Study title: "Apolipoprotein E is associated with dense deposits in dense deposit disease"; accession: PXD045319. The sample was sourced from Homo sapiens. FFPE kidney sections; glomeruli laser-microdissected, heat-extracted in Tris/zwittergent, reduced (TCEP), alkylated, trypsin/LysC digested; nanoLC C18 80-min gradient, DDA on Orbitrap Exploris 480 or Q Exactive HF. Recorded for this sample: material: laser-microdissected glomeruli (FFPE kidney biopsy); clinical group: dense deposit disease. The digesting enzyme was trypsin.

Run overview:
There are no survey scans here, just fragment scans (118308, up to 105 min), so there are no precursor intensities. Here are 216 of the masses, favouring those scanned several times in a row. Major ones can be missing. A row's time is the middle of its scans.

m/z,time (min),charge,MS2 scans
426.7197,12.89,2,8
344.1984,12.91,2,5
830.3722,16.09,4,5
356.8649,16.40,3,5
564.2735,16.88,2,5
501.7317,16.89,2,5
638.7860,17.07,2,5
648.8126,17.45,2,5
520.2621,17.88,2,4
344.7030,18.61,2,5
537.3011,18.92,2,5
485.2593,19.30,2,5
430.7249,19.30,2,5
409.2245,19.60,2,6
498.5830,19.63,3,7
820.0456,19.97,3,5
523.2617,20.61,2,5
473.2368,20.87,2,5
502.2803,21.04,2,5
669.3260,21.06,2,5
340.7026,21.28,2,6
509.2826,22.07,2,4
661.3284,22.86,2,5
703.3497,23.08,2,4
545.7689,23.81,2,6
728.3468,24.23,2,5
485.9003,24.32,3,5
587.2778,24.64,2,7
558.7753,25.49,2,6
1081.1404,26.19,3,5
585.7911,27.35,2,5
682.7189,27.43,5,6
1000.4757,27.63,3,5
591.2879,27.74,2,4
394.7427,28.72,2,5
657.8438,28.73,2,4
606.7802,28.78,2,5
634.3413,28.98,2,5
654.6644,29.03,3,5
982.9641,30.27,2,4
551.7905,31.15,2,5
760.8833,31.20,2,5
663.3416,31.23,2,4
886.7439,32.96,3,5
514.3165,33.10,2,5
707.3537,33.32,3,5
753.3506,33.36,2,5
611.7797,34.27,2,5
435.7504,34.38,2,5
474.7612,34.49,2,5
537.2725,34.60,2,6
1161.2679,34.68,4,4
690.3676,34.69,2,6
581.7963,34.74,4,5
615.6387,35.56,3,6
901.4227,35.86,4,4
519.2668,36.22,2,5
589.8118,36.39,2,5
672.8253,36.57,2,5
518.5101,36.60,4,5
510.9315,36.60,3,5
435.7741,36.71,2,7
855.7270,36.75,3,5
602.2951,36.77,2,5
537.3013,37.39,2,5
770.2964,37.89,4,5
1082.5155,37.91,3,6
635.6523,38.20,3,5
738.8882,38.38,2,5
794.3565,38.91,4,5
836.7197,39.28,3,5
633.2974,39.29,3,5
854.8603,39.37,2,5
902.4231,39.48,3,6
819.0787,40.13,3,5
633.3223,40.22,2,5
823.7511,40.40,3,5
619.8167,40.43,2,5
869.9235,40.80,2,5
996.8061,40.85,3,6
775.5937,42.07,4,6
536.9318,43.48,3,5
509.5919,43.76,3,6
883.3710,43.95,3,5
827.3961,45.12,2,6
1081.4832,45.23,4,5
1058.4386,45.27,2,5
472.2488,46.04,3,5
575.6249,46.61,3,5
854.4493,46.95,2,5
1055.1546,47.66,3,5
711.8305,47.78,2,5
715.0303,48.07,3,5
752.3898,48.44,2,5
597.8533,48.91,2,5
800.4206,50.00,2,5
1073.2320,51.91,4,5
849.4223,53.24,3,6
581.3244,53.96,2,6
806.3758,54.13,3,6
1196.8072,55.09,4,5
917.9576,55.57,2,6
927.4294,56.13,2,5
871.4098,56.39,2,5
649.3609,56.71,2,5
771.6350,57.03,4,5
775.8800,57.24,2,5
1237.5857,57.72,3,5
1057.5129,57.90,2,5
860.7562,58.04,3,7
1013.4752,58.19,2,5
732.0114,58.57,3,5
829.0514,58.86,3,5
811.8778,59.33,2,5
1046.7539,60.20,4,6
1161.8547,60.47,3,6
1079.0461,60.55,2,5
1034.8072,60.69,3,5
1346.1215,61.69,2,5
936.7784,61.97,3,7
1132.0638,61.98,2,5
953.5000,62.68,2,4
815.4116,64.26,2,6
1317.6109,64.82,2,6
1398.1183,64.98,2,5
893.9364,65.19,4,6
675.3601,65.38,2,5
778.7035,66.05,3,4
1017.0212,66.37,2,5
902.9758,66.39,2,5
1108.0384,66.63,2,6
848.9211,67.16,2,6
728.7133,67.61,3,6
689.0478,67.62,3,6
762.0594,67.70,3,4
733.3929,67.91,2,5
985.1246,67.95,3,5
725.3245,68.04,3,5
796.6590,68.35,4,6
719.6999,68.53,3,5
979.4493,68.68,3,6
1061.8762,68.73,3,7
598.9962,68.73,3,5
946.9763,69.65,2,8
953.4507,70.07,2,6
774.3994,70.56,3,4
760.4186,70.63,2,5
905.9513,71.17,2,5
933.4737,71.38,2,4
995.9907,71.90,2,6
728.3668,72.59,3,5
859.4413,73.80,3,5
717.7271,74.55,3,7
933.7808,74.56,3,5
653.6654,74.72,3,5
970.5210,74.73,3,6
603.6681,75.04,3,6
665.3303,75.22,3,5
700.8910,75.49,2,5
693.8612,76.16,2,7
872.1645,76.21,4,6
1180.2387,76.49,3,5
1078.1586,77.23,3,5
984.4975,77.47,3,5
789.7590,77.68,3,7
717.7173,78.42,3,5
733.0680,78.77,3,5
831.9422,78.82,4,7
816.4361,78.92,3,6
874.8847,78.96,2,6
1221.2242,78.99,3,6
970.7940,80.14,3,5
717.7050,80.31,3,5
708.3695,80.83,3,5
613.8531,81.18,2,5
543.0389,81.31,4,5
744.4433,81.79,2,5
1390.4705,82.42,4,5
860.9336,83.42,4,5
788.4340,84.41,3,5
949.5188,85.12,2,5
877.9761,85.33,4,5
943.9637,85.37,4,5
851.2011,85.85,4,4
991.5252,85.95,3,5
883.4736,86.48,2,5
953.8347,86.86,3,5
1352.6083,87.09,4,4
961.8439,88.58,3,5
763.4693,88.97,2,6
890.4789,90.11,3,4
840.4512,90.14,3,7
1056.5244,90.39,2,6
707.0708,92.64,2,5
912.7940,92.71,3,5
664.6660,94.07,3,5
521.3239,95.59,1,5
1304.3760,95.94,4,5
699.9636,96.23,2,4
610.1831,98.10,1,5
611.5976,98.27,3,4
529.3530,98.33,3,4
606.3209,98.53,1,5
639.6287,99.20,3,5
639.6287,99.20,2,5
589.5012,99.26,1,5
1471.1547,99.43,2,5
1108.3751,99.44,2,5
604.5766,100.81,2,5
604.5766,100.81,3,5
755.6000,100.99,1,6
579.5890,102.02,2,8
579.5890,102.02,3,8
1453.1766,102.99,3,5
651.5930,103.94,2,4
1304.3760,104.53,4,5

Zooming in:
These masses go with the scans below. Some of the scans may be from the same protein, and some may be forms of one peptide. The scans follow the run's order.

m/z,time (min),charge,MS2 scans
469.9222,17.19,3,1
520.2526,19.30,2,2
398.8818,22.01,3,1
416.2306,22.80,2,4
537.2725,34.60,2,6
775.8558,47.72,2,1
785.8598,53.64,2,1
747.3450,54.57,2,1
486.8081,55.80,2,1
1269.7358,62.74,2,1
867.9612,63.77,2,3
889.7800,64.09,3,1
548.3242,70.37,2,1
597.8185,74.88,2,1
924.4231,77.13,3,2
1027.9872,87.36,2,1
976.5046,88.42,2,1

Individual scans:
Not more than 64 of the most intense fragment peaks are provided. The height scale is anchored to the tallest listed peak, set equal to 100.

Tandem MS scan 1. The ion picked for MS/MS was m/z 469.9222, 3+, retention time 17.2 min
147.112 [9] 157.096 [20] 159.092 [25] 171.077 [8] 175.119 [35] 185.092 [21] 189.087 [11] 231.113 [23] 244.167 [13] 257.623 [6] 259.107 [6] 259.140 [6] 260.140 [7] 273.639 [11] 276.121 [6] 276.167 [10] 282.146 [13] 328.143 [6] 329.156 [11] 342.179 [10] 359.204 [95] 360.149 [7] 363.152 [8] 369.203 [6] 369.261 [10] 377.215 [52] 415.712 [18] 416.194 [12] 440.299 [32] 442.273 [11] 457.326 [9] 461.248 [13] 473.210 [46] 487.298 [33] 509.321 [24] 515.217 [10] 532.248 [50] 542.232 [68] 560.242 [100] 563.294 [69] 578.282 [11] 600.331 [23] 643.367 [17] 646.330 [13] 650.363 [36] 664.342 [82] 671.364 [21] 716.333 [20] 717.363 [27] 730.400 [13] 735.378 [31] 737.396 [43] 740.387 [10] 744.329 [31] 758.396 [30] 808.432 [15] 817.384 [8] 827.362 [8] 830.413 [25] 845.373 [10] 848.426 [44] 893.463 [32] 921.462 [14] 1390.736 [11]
Likeliest peptide: RIVAC(cam)ASYKPSR 0.99
From: Complement C5 (C5, P01031)
Explained peaks: 175.119 (y(1)) | 342.179 (y(3)-NH3) | 359.204 (y(3)) | 369.203 (y(6)++) | 369.261 (b(3)) | 440.299 (b(4)) | 487.298 (y(4)) | 600.331 (b(5)) | 643.367 (a(6)) | 650.363 (y(5)) | 671.364 (b(6)) | 730.400 (a(7)) | 737.396 (y(6)) | 740.387 (b(7)-H2O) | 758.396 (b(7)) | 808.432 (y(7)) | 893.463 (a(8)) | 921.462 (b(8))

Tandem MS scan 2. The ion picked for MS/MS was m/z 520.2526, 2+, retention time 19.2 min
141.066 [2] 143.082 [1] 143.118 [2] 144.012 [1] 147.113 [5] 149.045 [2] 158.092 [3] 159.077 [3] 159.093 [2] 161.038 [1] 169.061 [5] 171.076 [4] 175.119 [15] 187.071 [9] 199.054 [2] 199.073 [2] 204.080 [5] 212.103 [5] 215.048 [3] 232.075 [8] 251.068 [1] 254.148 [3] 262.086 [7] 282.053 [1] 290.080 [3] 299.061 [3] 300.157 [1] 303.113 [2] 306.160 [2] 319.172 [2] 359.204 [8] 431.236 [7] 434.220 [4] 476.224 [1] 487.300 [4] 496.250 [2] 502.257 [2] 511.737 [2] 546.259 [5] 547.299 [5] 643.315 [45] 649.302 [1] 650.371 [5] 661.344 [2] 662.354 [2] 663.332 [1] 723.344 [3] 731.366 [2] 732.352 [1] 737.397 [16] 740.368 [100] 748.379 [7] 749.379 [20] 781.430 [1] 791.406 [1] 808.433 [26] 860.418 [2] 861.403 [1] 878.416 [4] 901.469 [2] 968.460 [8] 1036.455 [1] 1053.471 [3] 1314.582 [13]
Compared with scan 1, the neutral mass is about 368.25 Da lighter. Recurring here: scan 1's y(1), y(3), y(4), y(6) and y(7). Moved by the same mass: that scan's b(5) to 232.075 (b(2) here), b(6) to 303.113 (b(3) here).
Likeliest peptide: AC(cam)ASYKPSR 0.99
From: Complement C5 (C5, P01031)
Explained peaks: 158.092 (y(1)-NH3) | 175.119 (y(1)) | 204.080 (a(2)) | 232.075 (b(2)) | 303.113 (b(3)) | 359.204 (y(3)) | 476.224 (y(8)-NH3++) | 487.300 (y(4)) | 511.737 (p-NH3++) | 737.397 (y(6)) | 791.406 (y(7)-NH3) | 808.433 (y(7)) | 968.460 (y(8))

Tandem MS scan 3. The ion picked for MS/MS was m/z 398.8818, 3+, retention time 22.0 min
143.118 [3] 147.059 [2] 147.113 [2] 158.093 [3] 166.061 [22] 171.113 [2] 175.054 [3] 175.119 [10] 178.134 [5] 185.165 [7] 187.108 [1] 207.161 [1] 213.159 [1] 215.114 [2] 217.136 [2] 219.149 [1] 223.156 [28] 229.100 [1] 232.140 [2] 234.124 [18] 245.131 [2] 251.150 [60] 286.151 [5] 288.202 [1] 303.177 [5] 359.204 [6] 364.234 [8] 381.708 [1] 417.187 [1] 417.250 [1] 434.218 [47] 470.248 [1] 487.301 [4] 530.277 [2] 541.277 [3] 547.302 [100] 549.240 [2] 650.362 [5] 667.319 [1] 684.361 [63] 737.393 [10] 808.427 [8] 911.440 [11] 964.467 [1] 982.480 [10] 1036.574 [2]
Against scan 2, this peptide measures about 155.13 Da heavier. Shared peaks include that scan's y(1), y(3), y(4), y(6) and y(7).
Likeliest peptide: IVACASYKPSR 0.99
From: Complement C5 (C5, P01031)
Explained peaks: 158.093 (y(1)-NH3) | 175.119 (y(1)) | 185.165 (a(2)) | 213.159 (b(2)) | 359.204 (y(3)) | 487.301 (y(4)) | 541.277 (y(10)++) | 650.362 (y(5)) | 737.393 (y(6)) | 808.427 (y(7)) | 911.440 (y(8)) | 964.467 (y(9)-H2O) | 982.480 (y(9))

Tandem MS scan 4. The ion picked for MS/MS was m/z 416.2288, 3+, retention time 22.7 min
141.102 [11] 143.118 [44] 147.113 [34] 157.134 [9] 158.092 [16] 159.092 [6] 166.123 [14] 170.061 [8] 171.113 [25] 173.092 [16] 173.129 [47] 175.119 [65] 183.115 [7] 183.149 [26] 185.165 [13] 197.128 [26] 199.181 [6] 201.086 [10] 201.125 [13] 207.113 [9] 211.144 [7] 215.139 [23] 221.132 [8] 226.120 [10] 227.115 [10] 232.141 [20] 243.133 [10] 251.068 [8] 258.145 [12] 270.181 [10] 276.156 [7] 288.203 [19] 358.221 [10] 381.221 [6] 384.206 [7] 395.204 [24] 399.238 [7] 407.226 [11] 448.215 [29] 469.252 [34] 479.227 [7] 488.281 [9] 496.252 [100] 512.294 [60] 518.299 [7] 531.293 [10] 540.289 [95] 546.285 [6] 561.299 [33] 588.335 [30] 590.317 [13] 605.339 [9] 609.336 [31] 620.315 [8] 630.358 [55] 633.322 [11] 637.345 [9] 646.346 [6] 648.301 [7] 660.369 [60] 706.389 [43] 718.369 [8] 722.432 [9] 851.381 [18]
Likeliest peptide: FRSLTTAFFR with an M+1 precursor 0.30; or anything else 0.70
From: Ras-related protein Rab-27B (RAB27B, O00194) (or a close relative), if the peptide is right
Explained peaks: 158.092 (y(1)-NH3) | 175.119 (y(1)) | 469.252 (y(3)) | 540.289 (y(4)) | 605.339 (b(5)) | 706.389 (b(6))

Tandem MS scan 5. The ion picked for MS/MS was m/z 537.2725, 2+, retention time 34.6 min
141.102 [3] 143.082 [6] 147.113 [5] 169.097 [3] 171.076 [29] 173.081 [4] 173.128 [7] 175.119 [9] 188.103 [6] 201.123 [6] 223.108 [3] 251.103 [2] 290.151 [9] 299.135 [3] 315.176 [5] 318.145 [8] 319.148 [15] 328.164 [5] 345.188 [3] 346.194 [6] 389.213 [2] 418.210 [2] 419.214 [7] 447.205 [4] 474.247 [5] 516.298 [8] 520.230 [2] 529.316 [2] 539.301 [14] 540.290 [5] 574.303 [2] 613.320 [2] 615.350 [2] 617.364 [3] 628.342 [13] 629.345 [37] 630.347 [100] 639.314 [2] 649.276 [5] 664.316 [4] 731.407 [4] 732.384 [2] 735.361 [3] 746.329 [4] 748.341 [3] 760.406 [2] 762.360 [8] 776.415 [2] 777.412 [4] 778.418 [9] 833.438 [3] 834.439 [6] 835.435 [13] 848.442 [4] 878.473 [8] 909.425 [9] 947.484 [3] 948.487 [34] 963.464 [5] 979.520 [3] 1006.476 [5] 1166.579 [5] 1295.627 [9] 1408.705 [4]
Likeliest peptide: AAAGGGGGGAAAAGR with an M+2 precursor 0.30; or anything else 0.70
From: Ras-related protein Rab-21 (RAB21, Q9UL25), if the peptide is right
Explained peaks: 143.082 (b(2)) | 175.119 (y(1)) | 328.164 (b(5)) | 516.298 (y(6))

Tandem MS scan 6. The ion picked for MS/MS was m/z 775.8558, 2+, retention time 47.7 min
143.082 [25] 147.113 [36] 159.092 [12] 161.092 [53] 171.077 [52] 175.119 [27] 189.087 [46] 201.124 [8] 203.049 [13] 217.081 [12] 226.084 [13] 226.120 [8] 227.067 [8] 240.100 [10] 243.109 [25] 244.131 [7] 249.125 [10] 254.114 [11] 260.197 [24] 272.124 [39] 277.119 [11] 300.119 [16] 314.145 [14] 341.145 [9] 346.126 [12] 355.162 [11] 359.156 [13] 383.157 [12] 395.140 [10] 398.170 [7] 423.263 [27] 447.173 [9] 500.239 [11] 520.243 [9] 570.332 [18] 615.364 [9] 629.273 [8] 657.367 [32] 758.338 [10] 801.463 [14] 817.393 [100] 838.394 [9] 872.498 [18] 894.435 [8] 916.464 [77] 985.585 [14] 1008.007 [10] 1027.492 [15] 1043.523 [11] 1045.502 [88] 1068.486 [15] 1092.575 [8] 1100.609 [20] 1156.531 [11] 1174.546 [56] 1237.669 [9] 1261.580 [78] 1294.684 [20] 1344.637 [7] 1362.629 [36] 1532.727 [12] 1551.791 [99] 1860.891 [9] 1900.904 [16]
Likeliest peptide: TSTSEEVC(cam)SFYLK 0.99
From: Complement C5 (C5, P01031)
Explained peaks: 147.113 (y(1)) | 161.092 (a(2)) | 171.077 (b(2)-H2O) | 189.087 (b(2)) | 217.081 (int SE) | 260.197 (y(2)) | 272.124 (b(3)-H2O) | 346.126 (int SEE) | 359.156 (b(4)-H2O) | 395.140 (int C(cam)SF) | 398.170 (int SFY) | 423.263 (y(3)) | 447.173 (int TSEE) | 570.332 (y(4)) | 657.367 (y(5)) | 817.393 (y(6)) | 916.464 (y(7)) | 1027.492 (y(8)-H2O) | 1045.502 (y(8)) | 1156.531 (y(9)-H2O) | 1174.546 (y(9)) | 1261.580 (y(10)) | 1362.629 (y(11))
Looks chimeric with: NQALNTDNYGHDLASVQALQR [z=3] - 175.119 (y(1)) | 243.109 (b(2)) | 314.145 (b(3)) | 801.463 (y(7)) | 872.498 (y(8)) | 985.585 (y(9)) | 1100.609 (y(10)) | 1237.669 (y(11)) | 1294.684 (y(12))

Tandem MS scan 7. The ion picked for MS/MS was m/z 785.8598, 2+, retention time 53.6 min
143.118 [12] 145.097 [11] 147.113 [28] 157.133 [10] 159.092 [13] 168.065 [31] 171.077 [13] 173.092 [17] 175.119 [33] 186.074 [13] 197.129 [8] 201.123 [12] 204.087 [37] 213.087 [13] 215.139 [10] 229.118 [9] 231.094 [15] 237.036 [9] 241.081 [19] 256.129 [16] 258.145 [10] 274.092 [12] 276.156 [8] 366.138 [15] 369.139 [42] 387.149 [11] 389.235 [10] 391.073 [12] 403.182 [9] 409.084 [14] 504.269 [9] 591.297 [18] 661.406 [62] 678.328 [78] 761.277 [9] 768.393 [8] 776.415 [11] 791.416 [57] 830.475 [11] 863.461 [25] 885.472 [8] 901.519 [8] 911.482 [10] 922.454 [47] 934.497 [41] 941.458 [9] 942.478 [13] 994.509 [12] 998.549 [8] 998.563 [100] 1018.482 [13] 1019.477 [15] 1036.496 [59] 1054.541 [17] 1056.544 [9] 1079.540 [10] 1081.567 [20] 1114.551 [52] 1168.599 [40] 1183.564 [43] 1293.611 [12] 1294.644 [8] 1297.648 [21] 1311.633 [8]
Likeliest peptide: no reliable match

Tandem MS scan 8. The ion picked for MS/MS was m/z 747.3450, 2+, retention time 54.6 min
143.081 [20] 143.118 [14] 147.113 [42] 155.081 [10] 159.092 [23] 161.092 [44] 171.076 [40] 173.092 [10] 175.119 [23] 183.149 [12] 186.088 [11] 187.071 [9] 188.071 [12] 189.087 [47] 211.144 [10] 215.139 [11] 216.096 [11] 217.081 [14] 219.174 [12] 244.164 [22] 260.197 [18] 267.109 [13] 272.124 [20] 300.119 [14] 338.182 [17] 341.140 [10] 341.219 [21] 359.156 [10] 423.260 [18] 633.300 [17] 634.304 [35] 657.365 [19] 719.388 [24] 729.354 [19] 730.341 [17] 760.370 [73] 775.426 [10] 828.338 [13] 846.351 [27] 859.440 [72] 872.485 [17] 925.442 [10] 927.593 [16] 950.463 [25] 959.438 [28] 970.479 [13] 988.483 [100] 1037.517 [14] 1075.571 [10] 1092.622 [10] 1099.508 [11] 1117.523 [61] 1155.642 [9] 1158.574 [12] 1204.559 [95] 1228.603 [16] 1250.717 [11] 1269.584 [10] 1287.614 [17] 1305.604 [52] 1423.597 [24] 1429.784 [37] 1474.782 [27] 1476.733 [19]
Against scan 6, this peptide measures about 57.02 Da lighter. Shared peaks include scan 6's b(2), y(1), y(2), y(3) and y(5). Moved by the same mass: scan 6's y(6) to 760.370, y(7) to 859.440, y(8) to 988.483, y(9) to 1117.523, y(10) to 1204.559.
Likeliest peptide: TSTSEEVCSFYLK 0.99
From: Complement C5 (C5, P01031)
Explained peaks: 147.113 (y(1)) | 161.092 (a(2)) | 171.076 (b(2)-H2O) | 189.087 (b(2)) | 217.081 (int SE) | 260.197 (y(2)) | 272.124 (b(3)-H2O) | 359.156 (b(4)-H2O) | 423.260 (y(3)) | 657.365 (y(5)) | 760.370 (y(6)) | 859.440 (y(7)) | 970.479 (y(8)-H2O) | 988.483 (y(8)) | 1099.508 (y(9)-H2O) | 1117.523 (y(9)) | 1204.559 (y(10)) | 1305.604 (y(11))

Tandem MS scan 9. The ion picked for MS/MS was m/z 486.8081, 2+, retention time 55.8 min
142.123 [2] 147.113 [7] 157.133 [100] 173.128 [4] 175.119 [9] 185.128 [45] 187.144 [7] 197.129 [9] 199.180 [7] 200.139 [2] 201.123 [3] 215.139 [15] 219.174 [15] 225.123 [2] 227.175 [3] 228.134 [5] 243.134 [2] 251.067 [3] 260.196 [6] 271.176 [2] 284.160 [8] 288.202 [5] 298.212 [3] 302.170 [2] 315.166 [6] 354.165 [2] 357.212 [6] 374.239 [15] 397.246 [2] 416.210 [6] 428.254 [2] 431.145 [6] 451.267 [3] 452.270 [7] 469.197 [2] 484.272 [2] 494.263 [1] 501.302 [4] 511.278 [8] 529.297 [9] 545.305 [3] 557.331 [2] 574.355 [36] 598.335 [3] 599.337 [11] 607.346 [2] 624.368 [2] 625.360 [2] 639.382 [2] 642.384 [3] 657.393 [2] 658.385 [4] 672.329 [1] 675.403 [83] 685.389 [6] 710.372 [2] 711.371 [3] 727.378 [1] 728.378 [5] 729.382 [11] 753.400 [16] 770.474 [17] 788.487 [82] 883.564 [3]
Likeliest peptide: ALLTSLNLK 0.99
From: Complement C5 (C5, P01031)
Explained peaks: 147.113 (y(1)) | 157.133 (a(2)) | 173.128 (int SL-CO) | 185.128 (b(2)) | 187.144 (int LT-CO) | 197.129 (int LT-H2O) | 199.180 (int LL-CO) | 200.139 (int LN-CO) | 201.123 (int SL) | 215.139 (int LT) | 227.175 (int LL) | 228.134 (int LN) | 260.196 (y(2)) | 284.160 (int LTS-H2O) | 298.212 (b(3)) | 302.170 (int LTS) | 315.166 (int SLN) | 357.212 (y(3)-NH3) | 374.239 (y(3)) | 557.331 (y(5)-NH3) | 574.355 (y(5)) | 657.393 (y(6)-H2O) | 675.403 (y(6)) | 770.474 (y(7)-H2O) | 788.487 (y(7)) | 883.564 (y(8)-H2O)

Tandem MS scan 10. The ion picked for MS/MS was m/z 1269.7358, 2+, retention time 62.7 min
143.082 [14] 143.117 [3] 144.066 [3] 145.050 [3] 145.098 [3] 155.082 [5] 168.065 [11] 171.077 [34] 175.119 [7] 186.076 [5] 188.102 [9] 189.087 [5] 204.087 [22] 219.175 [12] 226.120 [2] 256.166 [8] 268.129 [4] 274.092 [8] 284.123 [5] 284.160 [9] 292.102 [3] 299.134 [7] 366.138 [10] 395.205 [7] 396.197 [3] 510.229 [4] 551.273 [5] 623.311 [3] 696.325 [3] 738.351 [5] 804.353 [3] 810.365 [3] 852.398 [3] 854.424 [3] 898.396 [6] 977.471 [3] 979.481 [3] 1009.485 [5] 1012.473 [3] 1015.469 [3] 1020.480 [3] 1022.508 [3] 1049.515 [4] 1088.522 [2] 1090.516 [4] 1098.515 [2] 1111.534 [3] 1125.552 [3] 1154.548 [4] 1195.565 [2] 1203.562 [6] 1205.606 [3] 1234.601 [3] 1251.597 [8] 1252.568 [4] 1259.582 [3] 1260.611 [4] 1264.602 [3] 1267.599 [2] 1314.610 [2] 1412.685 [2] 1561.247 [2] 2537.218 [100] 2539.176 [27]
Likeliest peptide: none found

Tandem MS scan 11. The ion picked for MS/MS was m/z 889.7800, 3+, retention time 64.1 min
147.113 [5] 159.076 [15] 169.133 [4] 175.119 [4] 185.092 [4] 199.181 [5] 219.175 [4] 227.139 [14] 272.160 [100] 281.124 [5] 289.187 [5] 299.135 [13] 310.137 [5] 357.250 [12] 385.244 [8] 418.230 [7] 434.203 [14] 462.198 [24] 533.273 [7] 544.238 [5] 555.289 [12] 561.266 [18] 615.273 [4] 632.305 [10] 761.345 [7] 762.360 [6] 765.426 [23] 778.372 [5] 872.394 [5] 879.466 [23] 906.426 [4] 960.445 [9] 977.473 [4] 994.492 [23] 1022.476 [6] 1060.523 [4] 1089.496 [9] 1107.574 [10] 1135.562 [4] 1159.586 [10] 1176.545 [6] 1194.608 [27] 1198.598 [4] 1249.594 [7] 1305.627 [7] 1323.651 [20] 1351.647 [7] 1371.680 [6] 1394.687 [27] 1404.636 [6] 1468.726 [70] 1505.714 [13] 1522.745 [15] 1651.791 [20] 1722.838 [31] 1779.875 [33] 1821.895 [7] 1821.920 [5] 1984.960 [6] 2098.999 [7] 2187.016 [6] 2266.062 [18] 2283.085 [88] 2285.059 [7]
Likeliest peptide: TGLIPSNYVAEQAESIDNPLHEAAK 0.99
From: Osteoclast-stimulating factor 1 (OSTF1, Q92882)
Explained peaks: 147.113 (y(1)) | 159.076 (b(2)) | 185.092 (int PS) | 272.160 (b(3)) | 281.124 (int PSN-H2O) | 289.187 (y(3)) | 299.135 (int PSN) | 357.250 (a(4)) | 385.244 (b(4)) | 418.230 (y(4)) | 462.198 (int PSNY) | 555.289 (y(5)) | 561.266 (int PSNYV) | 632.305 (int PSNYVA) | 765.426 (y(7)) | 879.466 (y(8)) | 977.473 (y(9)-NH3) | 994.492 (y(9)) | 1107.574 (y(10)) | 1194.608 (y(11)) | 1198.598 (y(22)++) | 1323.651 (y(12)) | 1394.687 (y(13)) | 1505.714 (y(14)-NH3) | 1522.745 (y(14)) | 1651.791 (y(15)) | 1722.838 (y(16)) | 1821.895 (y(17)) | 1984.960 (y(18)) | 2098.999 (y(19)) | 2266.062 (y(21)-NH3) | 2283.085 (y(21))

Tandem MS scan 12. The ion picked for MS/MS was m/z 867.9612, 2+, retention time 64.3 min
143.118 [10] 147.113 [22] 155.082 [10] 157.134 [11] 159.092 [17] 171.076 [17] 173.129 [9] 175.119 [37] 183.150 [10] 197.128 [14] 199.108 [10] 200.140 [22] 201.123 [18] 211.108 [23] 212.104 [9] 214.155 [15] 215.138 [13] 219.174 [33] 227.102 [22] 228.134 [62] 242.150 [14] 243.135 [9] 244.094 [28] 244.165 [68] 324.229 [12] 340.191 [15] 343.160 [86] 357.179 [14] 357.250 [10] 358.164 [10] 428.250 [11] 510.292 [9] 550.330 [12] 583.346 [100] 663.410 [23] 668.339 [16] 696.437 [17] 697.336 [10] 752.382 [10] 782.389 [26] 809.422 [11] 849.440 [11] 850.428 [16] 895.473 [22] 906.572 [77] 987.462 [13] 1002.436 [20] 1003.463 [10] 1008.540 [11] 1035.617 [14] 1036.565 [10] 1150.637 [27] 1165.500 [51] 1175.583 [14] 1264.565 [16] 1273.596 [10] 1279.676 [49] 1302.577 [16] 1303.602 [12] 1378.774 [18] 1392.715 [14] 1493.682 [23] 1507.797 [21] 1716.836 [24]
Likeliest peptide: VQDIEDEPILPEIPK 0.99
From: Cytosolic phospholipase A2 epsilon (PLA2G4E, Q3MJ16)
Explained peaks: 147.113 (y(1)) | 199.108 (int EP-CO) | 200.140 (a(2)) | 211.108 (b(2)-NH3) | 215.138 (int IE-CO) | 227.102 (int EP) | 228.134 (b(2)) | 243.135 (int IE) | 244.094 (int QD) | 244.165 (y(2)) | 324.229 (int PIL) | 343.160 (b(3)) | 357.179 (int QDI) | 357.250 (y(3)) | 358.164 (int DIE) | 583.346 (y(5)) | 663.410 (int PILPEI) | 696.437 (y(6)) | 809.422 (y(14)-H2O++) | 906.572 (y(8)) | 1035.617 (y(9)) | 1150.637 (y(10)) | 1279.676 (y(11)) | 1507.797 (y(13))

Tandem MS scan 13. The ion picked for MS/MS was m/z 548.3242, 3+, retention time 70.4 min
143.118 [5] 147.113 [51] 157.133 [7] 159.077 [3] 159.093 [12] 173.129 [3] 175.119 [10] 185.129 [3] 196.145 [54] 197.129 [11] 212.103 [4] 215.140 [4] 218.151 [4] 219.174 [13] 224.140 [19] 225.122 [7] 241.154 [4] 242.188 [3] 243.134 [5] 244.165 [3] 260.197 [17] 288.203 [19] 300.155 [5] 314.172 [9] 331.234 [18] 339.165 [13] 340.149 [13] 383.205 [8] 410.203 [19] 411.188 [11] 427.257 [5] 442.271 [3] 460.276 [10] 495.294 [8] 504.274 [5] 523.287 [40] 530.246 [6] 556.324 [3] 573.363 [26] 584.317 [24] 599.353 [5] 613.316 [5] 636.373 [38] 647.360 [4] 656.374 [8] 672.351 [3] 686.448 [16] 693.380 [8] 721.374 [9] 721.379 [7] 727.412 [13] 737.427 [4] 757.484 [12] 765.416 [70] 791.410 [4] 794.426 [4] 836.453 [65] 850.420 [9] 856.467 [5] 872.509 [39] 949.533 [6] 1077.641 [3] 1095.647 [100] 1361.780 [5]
Likeliest peptide: NIPIPTLKAYAEALK with an M+1 precursor 0.98
From: Tropomodulin-1 (TMOD1, P28289)
Explained peaks: 147.113 (y(1)) | 242.188 (y(2)-H2O) | 260.197 (y(2)) | 314.172 (int EAL) | 331.234 (y(3)) | 442.271 (y(4)-H2O) | 460.276 (y(4)) | 556.324 (b(10)++) | 636.373 (b(6)) | 647.360 (b(12)-H2O++) | 656.374 (b(12)++) | 765.416 (y(7))

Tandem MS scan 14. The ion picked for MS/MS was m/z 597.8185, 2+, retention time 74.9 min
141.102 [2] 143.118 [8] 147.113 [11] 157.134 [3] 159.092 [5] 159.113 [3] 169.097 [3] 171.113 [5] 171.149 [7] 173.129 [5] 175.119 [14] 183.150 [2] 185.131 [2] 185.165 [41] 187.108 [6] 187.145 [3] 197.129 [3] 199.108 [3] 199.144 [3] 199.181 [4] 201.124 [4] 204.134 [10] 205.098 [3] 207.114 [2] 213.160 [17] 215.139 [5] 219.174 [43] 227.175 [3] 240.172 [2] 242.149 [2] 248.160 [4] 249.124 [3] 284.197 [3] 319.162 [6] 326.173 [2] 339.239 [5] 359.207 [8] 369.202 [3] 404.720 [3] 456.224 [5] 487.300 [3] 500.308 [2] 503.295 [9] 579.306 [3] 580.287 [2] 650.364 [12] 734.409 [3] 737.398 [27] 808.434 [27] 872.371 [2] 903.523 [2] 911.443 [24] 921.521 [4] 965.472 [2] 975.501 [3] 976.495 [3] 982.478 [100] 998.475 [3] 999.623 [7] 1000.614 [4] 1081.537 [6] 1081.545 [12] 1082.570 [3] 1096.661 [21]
Same neutral mass as scan 3, at another charge, but 53 min later. Shared peaks include scan 3's y(1), y(3), y(4), y(5), y(6), y(7), y(8) and y(9).
Likeliest peptide: IVACASYKPSR 0.99
From: Complement C5 (C5, P01031)
Explained peaks: 143.118 (int VA-CO) | 171.113 (int VA) | 175.119 (y(1)) | 185.165 (a(2)) | 213.160 (b(2)) | 284.197 (b(3)) | 359.207 (y(3)) | 369.202 (y(6)++) | 404.720 (y(7)++) | 456.224 (y(8)++) | 487.300 (y(4)) | 650.364 (y(5)) | 737.398 (y(6)) | 808.434 (y(7)) | 911.443 (y(8)) | 982.478 (y(9)) | 1081.545 (y(10))

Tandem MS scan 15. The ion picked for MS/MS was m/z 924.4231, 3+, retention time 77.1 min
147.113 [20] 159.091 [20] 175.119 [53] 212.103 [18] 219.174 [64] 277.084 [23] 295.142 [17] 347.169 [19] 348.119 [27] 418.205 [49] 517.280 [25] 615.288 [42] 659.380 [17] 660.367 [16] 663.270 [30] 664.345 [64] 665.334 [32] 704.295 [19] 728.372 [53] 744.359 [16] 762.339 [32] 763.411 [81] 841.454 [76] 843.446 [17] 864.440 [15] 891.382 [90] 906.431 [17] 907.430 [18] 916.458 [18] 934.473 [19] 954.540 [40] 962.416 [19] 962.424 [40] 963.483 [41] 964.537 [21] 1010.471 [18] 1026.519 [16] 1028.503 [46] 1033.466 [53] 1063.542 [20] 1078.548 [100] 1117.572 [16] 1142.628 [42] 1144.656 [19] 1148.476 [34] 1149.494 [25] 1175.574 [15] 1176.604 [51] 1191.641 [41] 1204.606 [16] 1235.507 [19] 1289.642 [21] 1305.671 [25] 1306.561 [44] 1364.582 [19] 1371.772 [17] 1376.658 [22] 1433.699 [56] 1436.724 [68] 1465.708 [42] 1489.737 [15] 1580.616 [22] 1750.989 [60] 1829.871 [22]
Likeliest peptide: REDFDVEAADSAGNCLDSLVFVAGDR 0.99
From: Complement C1s subcomponent (C1S, P09871)
Explained peaks: 175.119 (y(1)) | 347.169 (y(3)) | 418.205 (y(4)) | 517.280 (y(5)) | 663.270 (b(5)) | 664.345 (y(6)) | 762.339 (b(6)) | 763.411 (y(7)) | 891.382 (b(7)) | 962.424 (b(8)) | 1033.466 (b(9)) | 1078.548 (y(10)) | 1148.476 (b(10)) | 1191.641 (y(11)) | 1235.507 (b(11)) | 1306.561 (b(12)) | 1465.708 (y(14)) | 1580.616 (b(15))

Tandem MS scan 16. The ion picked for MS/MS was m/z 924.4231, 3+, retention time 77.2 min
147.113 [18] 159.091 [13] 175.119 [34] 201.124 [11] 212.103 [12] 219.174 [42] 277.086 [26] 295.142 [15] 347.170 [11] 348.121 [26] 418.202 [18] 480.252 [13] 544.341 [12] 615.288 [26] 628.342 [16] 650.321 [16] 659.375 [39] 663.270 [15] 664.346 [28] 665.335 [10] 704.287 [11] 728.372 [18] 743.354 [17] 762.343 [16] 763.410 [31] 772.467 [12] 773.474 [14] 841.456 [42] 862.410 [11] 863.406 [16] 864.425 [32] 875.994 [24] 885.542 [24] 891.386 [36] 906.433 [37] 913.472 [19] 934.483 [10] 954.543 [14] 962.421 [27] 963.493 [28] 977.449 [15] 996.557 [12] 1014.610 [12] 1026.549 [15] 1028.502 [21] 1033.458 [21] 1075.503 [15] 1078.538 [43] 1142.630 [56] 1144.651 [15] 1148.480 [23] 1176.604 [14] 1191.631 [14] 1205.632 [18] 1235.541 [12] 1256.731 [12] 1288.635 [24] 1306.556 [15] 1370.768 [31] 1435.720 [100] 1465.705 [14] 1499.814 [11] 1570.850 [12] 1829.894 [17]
The same precursor as scan 15 and at about the same time. The peaks in common include scan 15's y(1), y(3), y(4), y(6), y(7), y(10), y(11) and y(14).
Likeliest peptide: REDFDVEAADSAGNCLDSLVFVAGDR 0.99
From: Complement C1s subcomponent (C1S, P09871)
Explained peaks: 175.119 (y(1)) | 347.170 (y(3)) | 418.202 (y(4)) | 663.270 (b(5)) | 664.346 (y(6)) | 762.343 (b(6)) | 763.410 (y(7)) | 891.386 (b(7)) | 962.421 (b(8)) | 1033.458 (b(9)) | 1078.538 (y(10)) | 1148.480 (b(10)) | 1191.631 (y(11)) | 1235.541 (b(11)) | 1306.556 (b(12)) | 1465.705 (y(14))

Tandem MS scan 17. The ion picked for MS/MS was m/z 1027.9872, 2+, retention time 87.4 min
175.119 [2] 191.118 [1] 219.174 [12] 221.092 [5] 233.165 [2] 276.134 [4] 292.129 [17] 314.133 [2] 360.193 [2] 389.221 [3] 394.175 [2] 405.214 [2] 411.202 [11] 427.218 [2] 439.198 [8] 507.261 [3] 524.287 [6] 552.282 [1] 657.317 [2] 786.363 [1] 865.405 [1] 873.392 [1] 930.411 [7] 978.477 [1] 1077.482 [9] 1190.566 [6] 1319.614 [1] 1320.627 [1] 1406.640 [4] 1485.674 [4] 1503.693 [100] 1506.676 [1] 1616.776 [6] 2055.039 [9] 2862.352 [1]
Likeliest peptide: YGAFIPSELFGSEFFMGR 0.99
From: Cytosolic phospholipase A2 epsilon (PLA2G4E, Q3MJ16)
Explained peaks: 175.119 (y(1)) | 221.092 (b(2)) | 276.134 (int GAF) | 292.129 (b(3)) | 314.133 (int PSE) | 389.221 (int GAFI) | 405.214 (int LFGS) | 411.202 (a(4)) | 427.218 (int IPSE) | 439.198 (b(4)) | 524.287 (a(5)) | 552.282 (b(5)) | 657.317 (y(5)) | 786.363 (y(6)) | 865.405 (b(8)) | 873.392 (y(7)) | 930.411 (y(8)) | 1077.482 (y(9)) | 1190.566 (y(10)) | 1319.614 (y(11)) | 1320.627 (y(11) iso1) | 1406.640 (y(12)) | 1485.674 (y(13)-H2O) | 1503.693 (y(13)) | 1616.776 (y(14))

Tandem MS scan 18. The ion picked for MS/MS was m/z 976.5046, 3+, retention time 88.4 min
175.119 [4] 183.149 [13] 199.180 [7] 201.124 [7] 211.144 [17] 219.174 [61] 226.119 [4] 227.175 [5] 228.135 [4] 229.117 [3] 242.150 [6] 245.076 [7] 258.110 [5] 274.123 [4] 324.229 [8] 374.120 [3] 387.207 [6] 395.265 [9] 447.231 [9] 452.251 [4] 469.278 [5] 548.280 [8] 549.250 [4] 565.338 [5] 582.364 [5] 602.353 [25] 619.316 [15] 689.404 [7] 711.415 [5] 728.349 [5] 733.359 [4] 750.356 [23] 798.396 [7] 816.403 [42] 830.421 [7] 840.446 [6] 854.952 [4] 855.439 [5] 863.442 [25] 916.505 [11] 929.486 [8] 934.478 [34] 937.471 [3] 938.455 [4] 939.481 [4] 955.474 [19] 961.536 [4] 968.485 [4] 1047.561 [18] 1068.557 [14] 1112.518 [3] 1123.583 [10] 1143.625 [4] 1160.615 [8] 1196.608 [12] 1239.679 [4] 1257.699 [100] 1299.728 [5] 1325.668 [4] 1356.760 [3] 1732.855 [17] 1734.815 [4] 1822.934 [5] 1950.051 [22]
Likeliest peptide: QVLQLEEDLQEDEVPLIAIMATGGGTR with an M+2 precursor 0.99
From: Cytosolic phospholipase A2 epsilon (PLA2G4E, Q3MJ16)
Explained peaks: 175.119 (y(1)) | 183.149 (int PL-CO) | 199.180 (int LI-CO) | 201.124 (int DL-CO) | 211.144 (int PL) | 227.175 (int LI) | 228.135 (b(2)) | 229.117 (int DL) | 242.150 (int LQ) | 245.076 (int ED) | 258.110 (int QE) | 324.229 (int PLI) | 374.120 (int EED) | 387.207 (int AIMA) | 395.265 (int PLIA) | 447.231 (y(5)) | 452.251 (b(4)-NH3) | 469.278 (b(4)) | 548.280 (y(6)) | 565.338 (b(5)-NH3) | 582.364 (b(5)) | 619.316 (y(7)) | 750.356 (y(8)) | 840.446 (b(7)) | 863.442 (y(9)) | 934.478 (y(10)) | 937.471 (b(8)-H2O) | 938.455 (b(8)-NH3) | 955.474 (b(8)) | 1047.561 (y(11)) | 1068.557 (b(9)) | 1143.625 (y(12)-NH3) | 1196.608 (b(10)) | 1239.679 (y(13)-H2O) | 1257.699 (y(13)) | 1325.668 (b(11)) | 1356.760 (y(14))

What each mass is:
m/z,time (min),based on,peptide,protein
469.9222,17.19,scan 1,RIVAC(cam)ASYKPSR,C5
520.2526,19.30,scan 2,AC(cam)ASYKPSR,C5
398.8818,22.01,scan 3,IVACASYKPSR,C5
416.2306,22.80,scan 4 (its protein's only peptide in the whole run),FRSLTTAFFR with an M+1 precursor (only a guess),"RAB27B (or a close relative), if the peptide is right (rests on one peptide)"
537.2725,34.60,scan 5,AAAGGGGGGAAAAGR with an M+2 precursor (only a guess),"RAB21, if the peptide is right"
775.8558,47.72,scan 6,TSTSEEVC(cam)SFYLK,C5
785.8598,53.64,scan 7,no label,-
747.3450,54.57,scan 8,TSTSEEVCSFYLK,C5
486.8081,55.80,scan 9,ALLTSLNLK,C5
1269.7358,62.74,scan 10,no label,-
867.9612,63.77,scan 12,VQDIEDEPILPEIPK,PLA2G4E
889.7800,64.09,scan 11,TGLIPSNYVAEQAESIDNPLHEAAK,OSTF1
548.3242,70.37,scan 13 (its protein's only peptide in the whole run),NIPIPTLKAYAEALK with an M+1 precursor,TMOD1 (rests on one peptide)
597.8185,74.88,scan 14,IVACASYKPSR,C5
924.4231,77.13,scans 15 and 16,REDFDVEAADSAGNCLDSLVFVAGDR,C1S
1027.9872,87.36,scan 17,YGAFIPSELFGSEFFMGR,PLA2G4E
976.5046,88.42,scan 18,QVLQLEEDLQEDEVPLIAIMATGGGTR with an M+2 precursor,PLA2G4E

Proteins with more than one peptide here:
- Scans 1, 2, 3, 6, 8, 9 and 14: 5 peptides of Complement C5 (C5, P01031). These scans cover residues 1254-1262, 1368-1380 and 1401-1412 of its 1676 residues.
- Scans 12, 17 and 18: 3 peptides of Cytosolic phospholipase A2 epsilon (PLA2G4E, Q3MJ16). These scans cover residues 358-384, 543-560 and 607-621 of its 868 residues.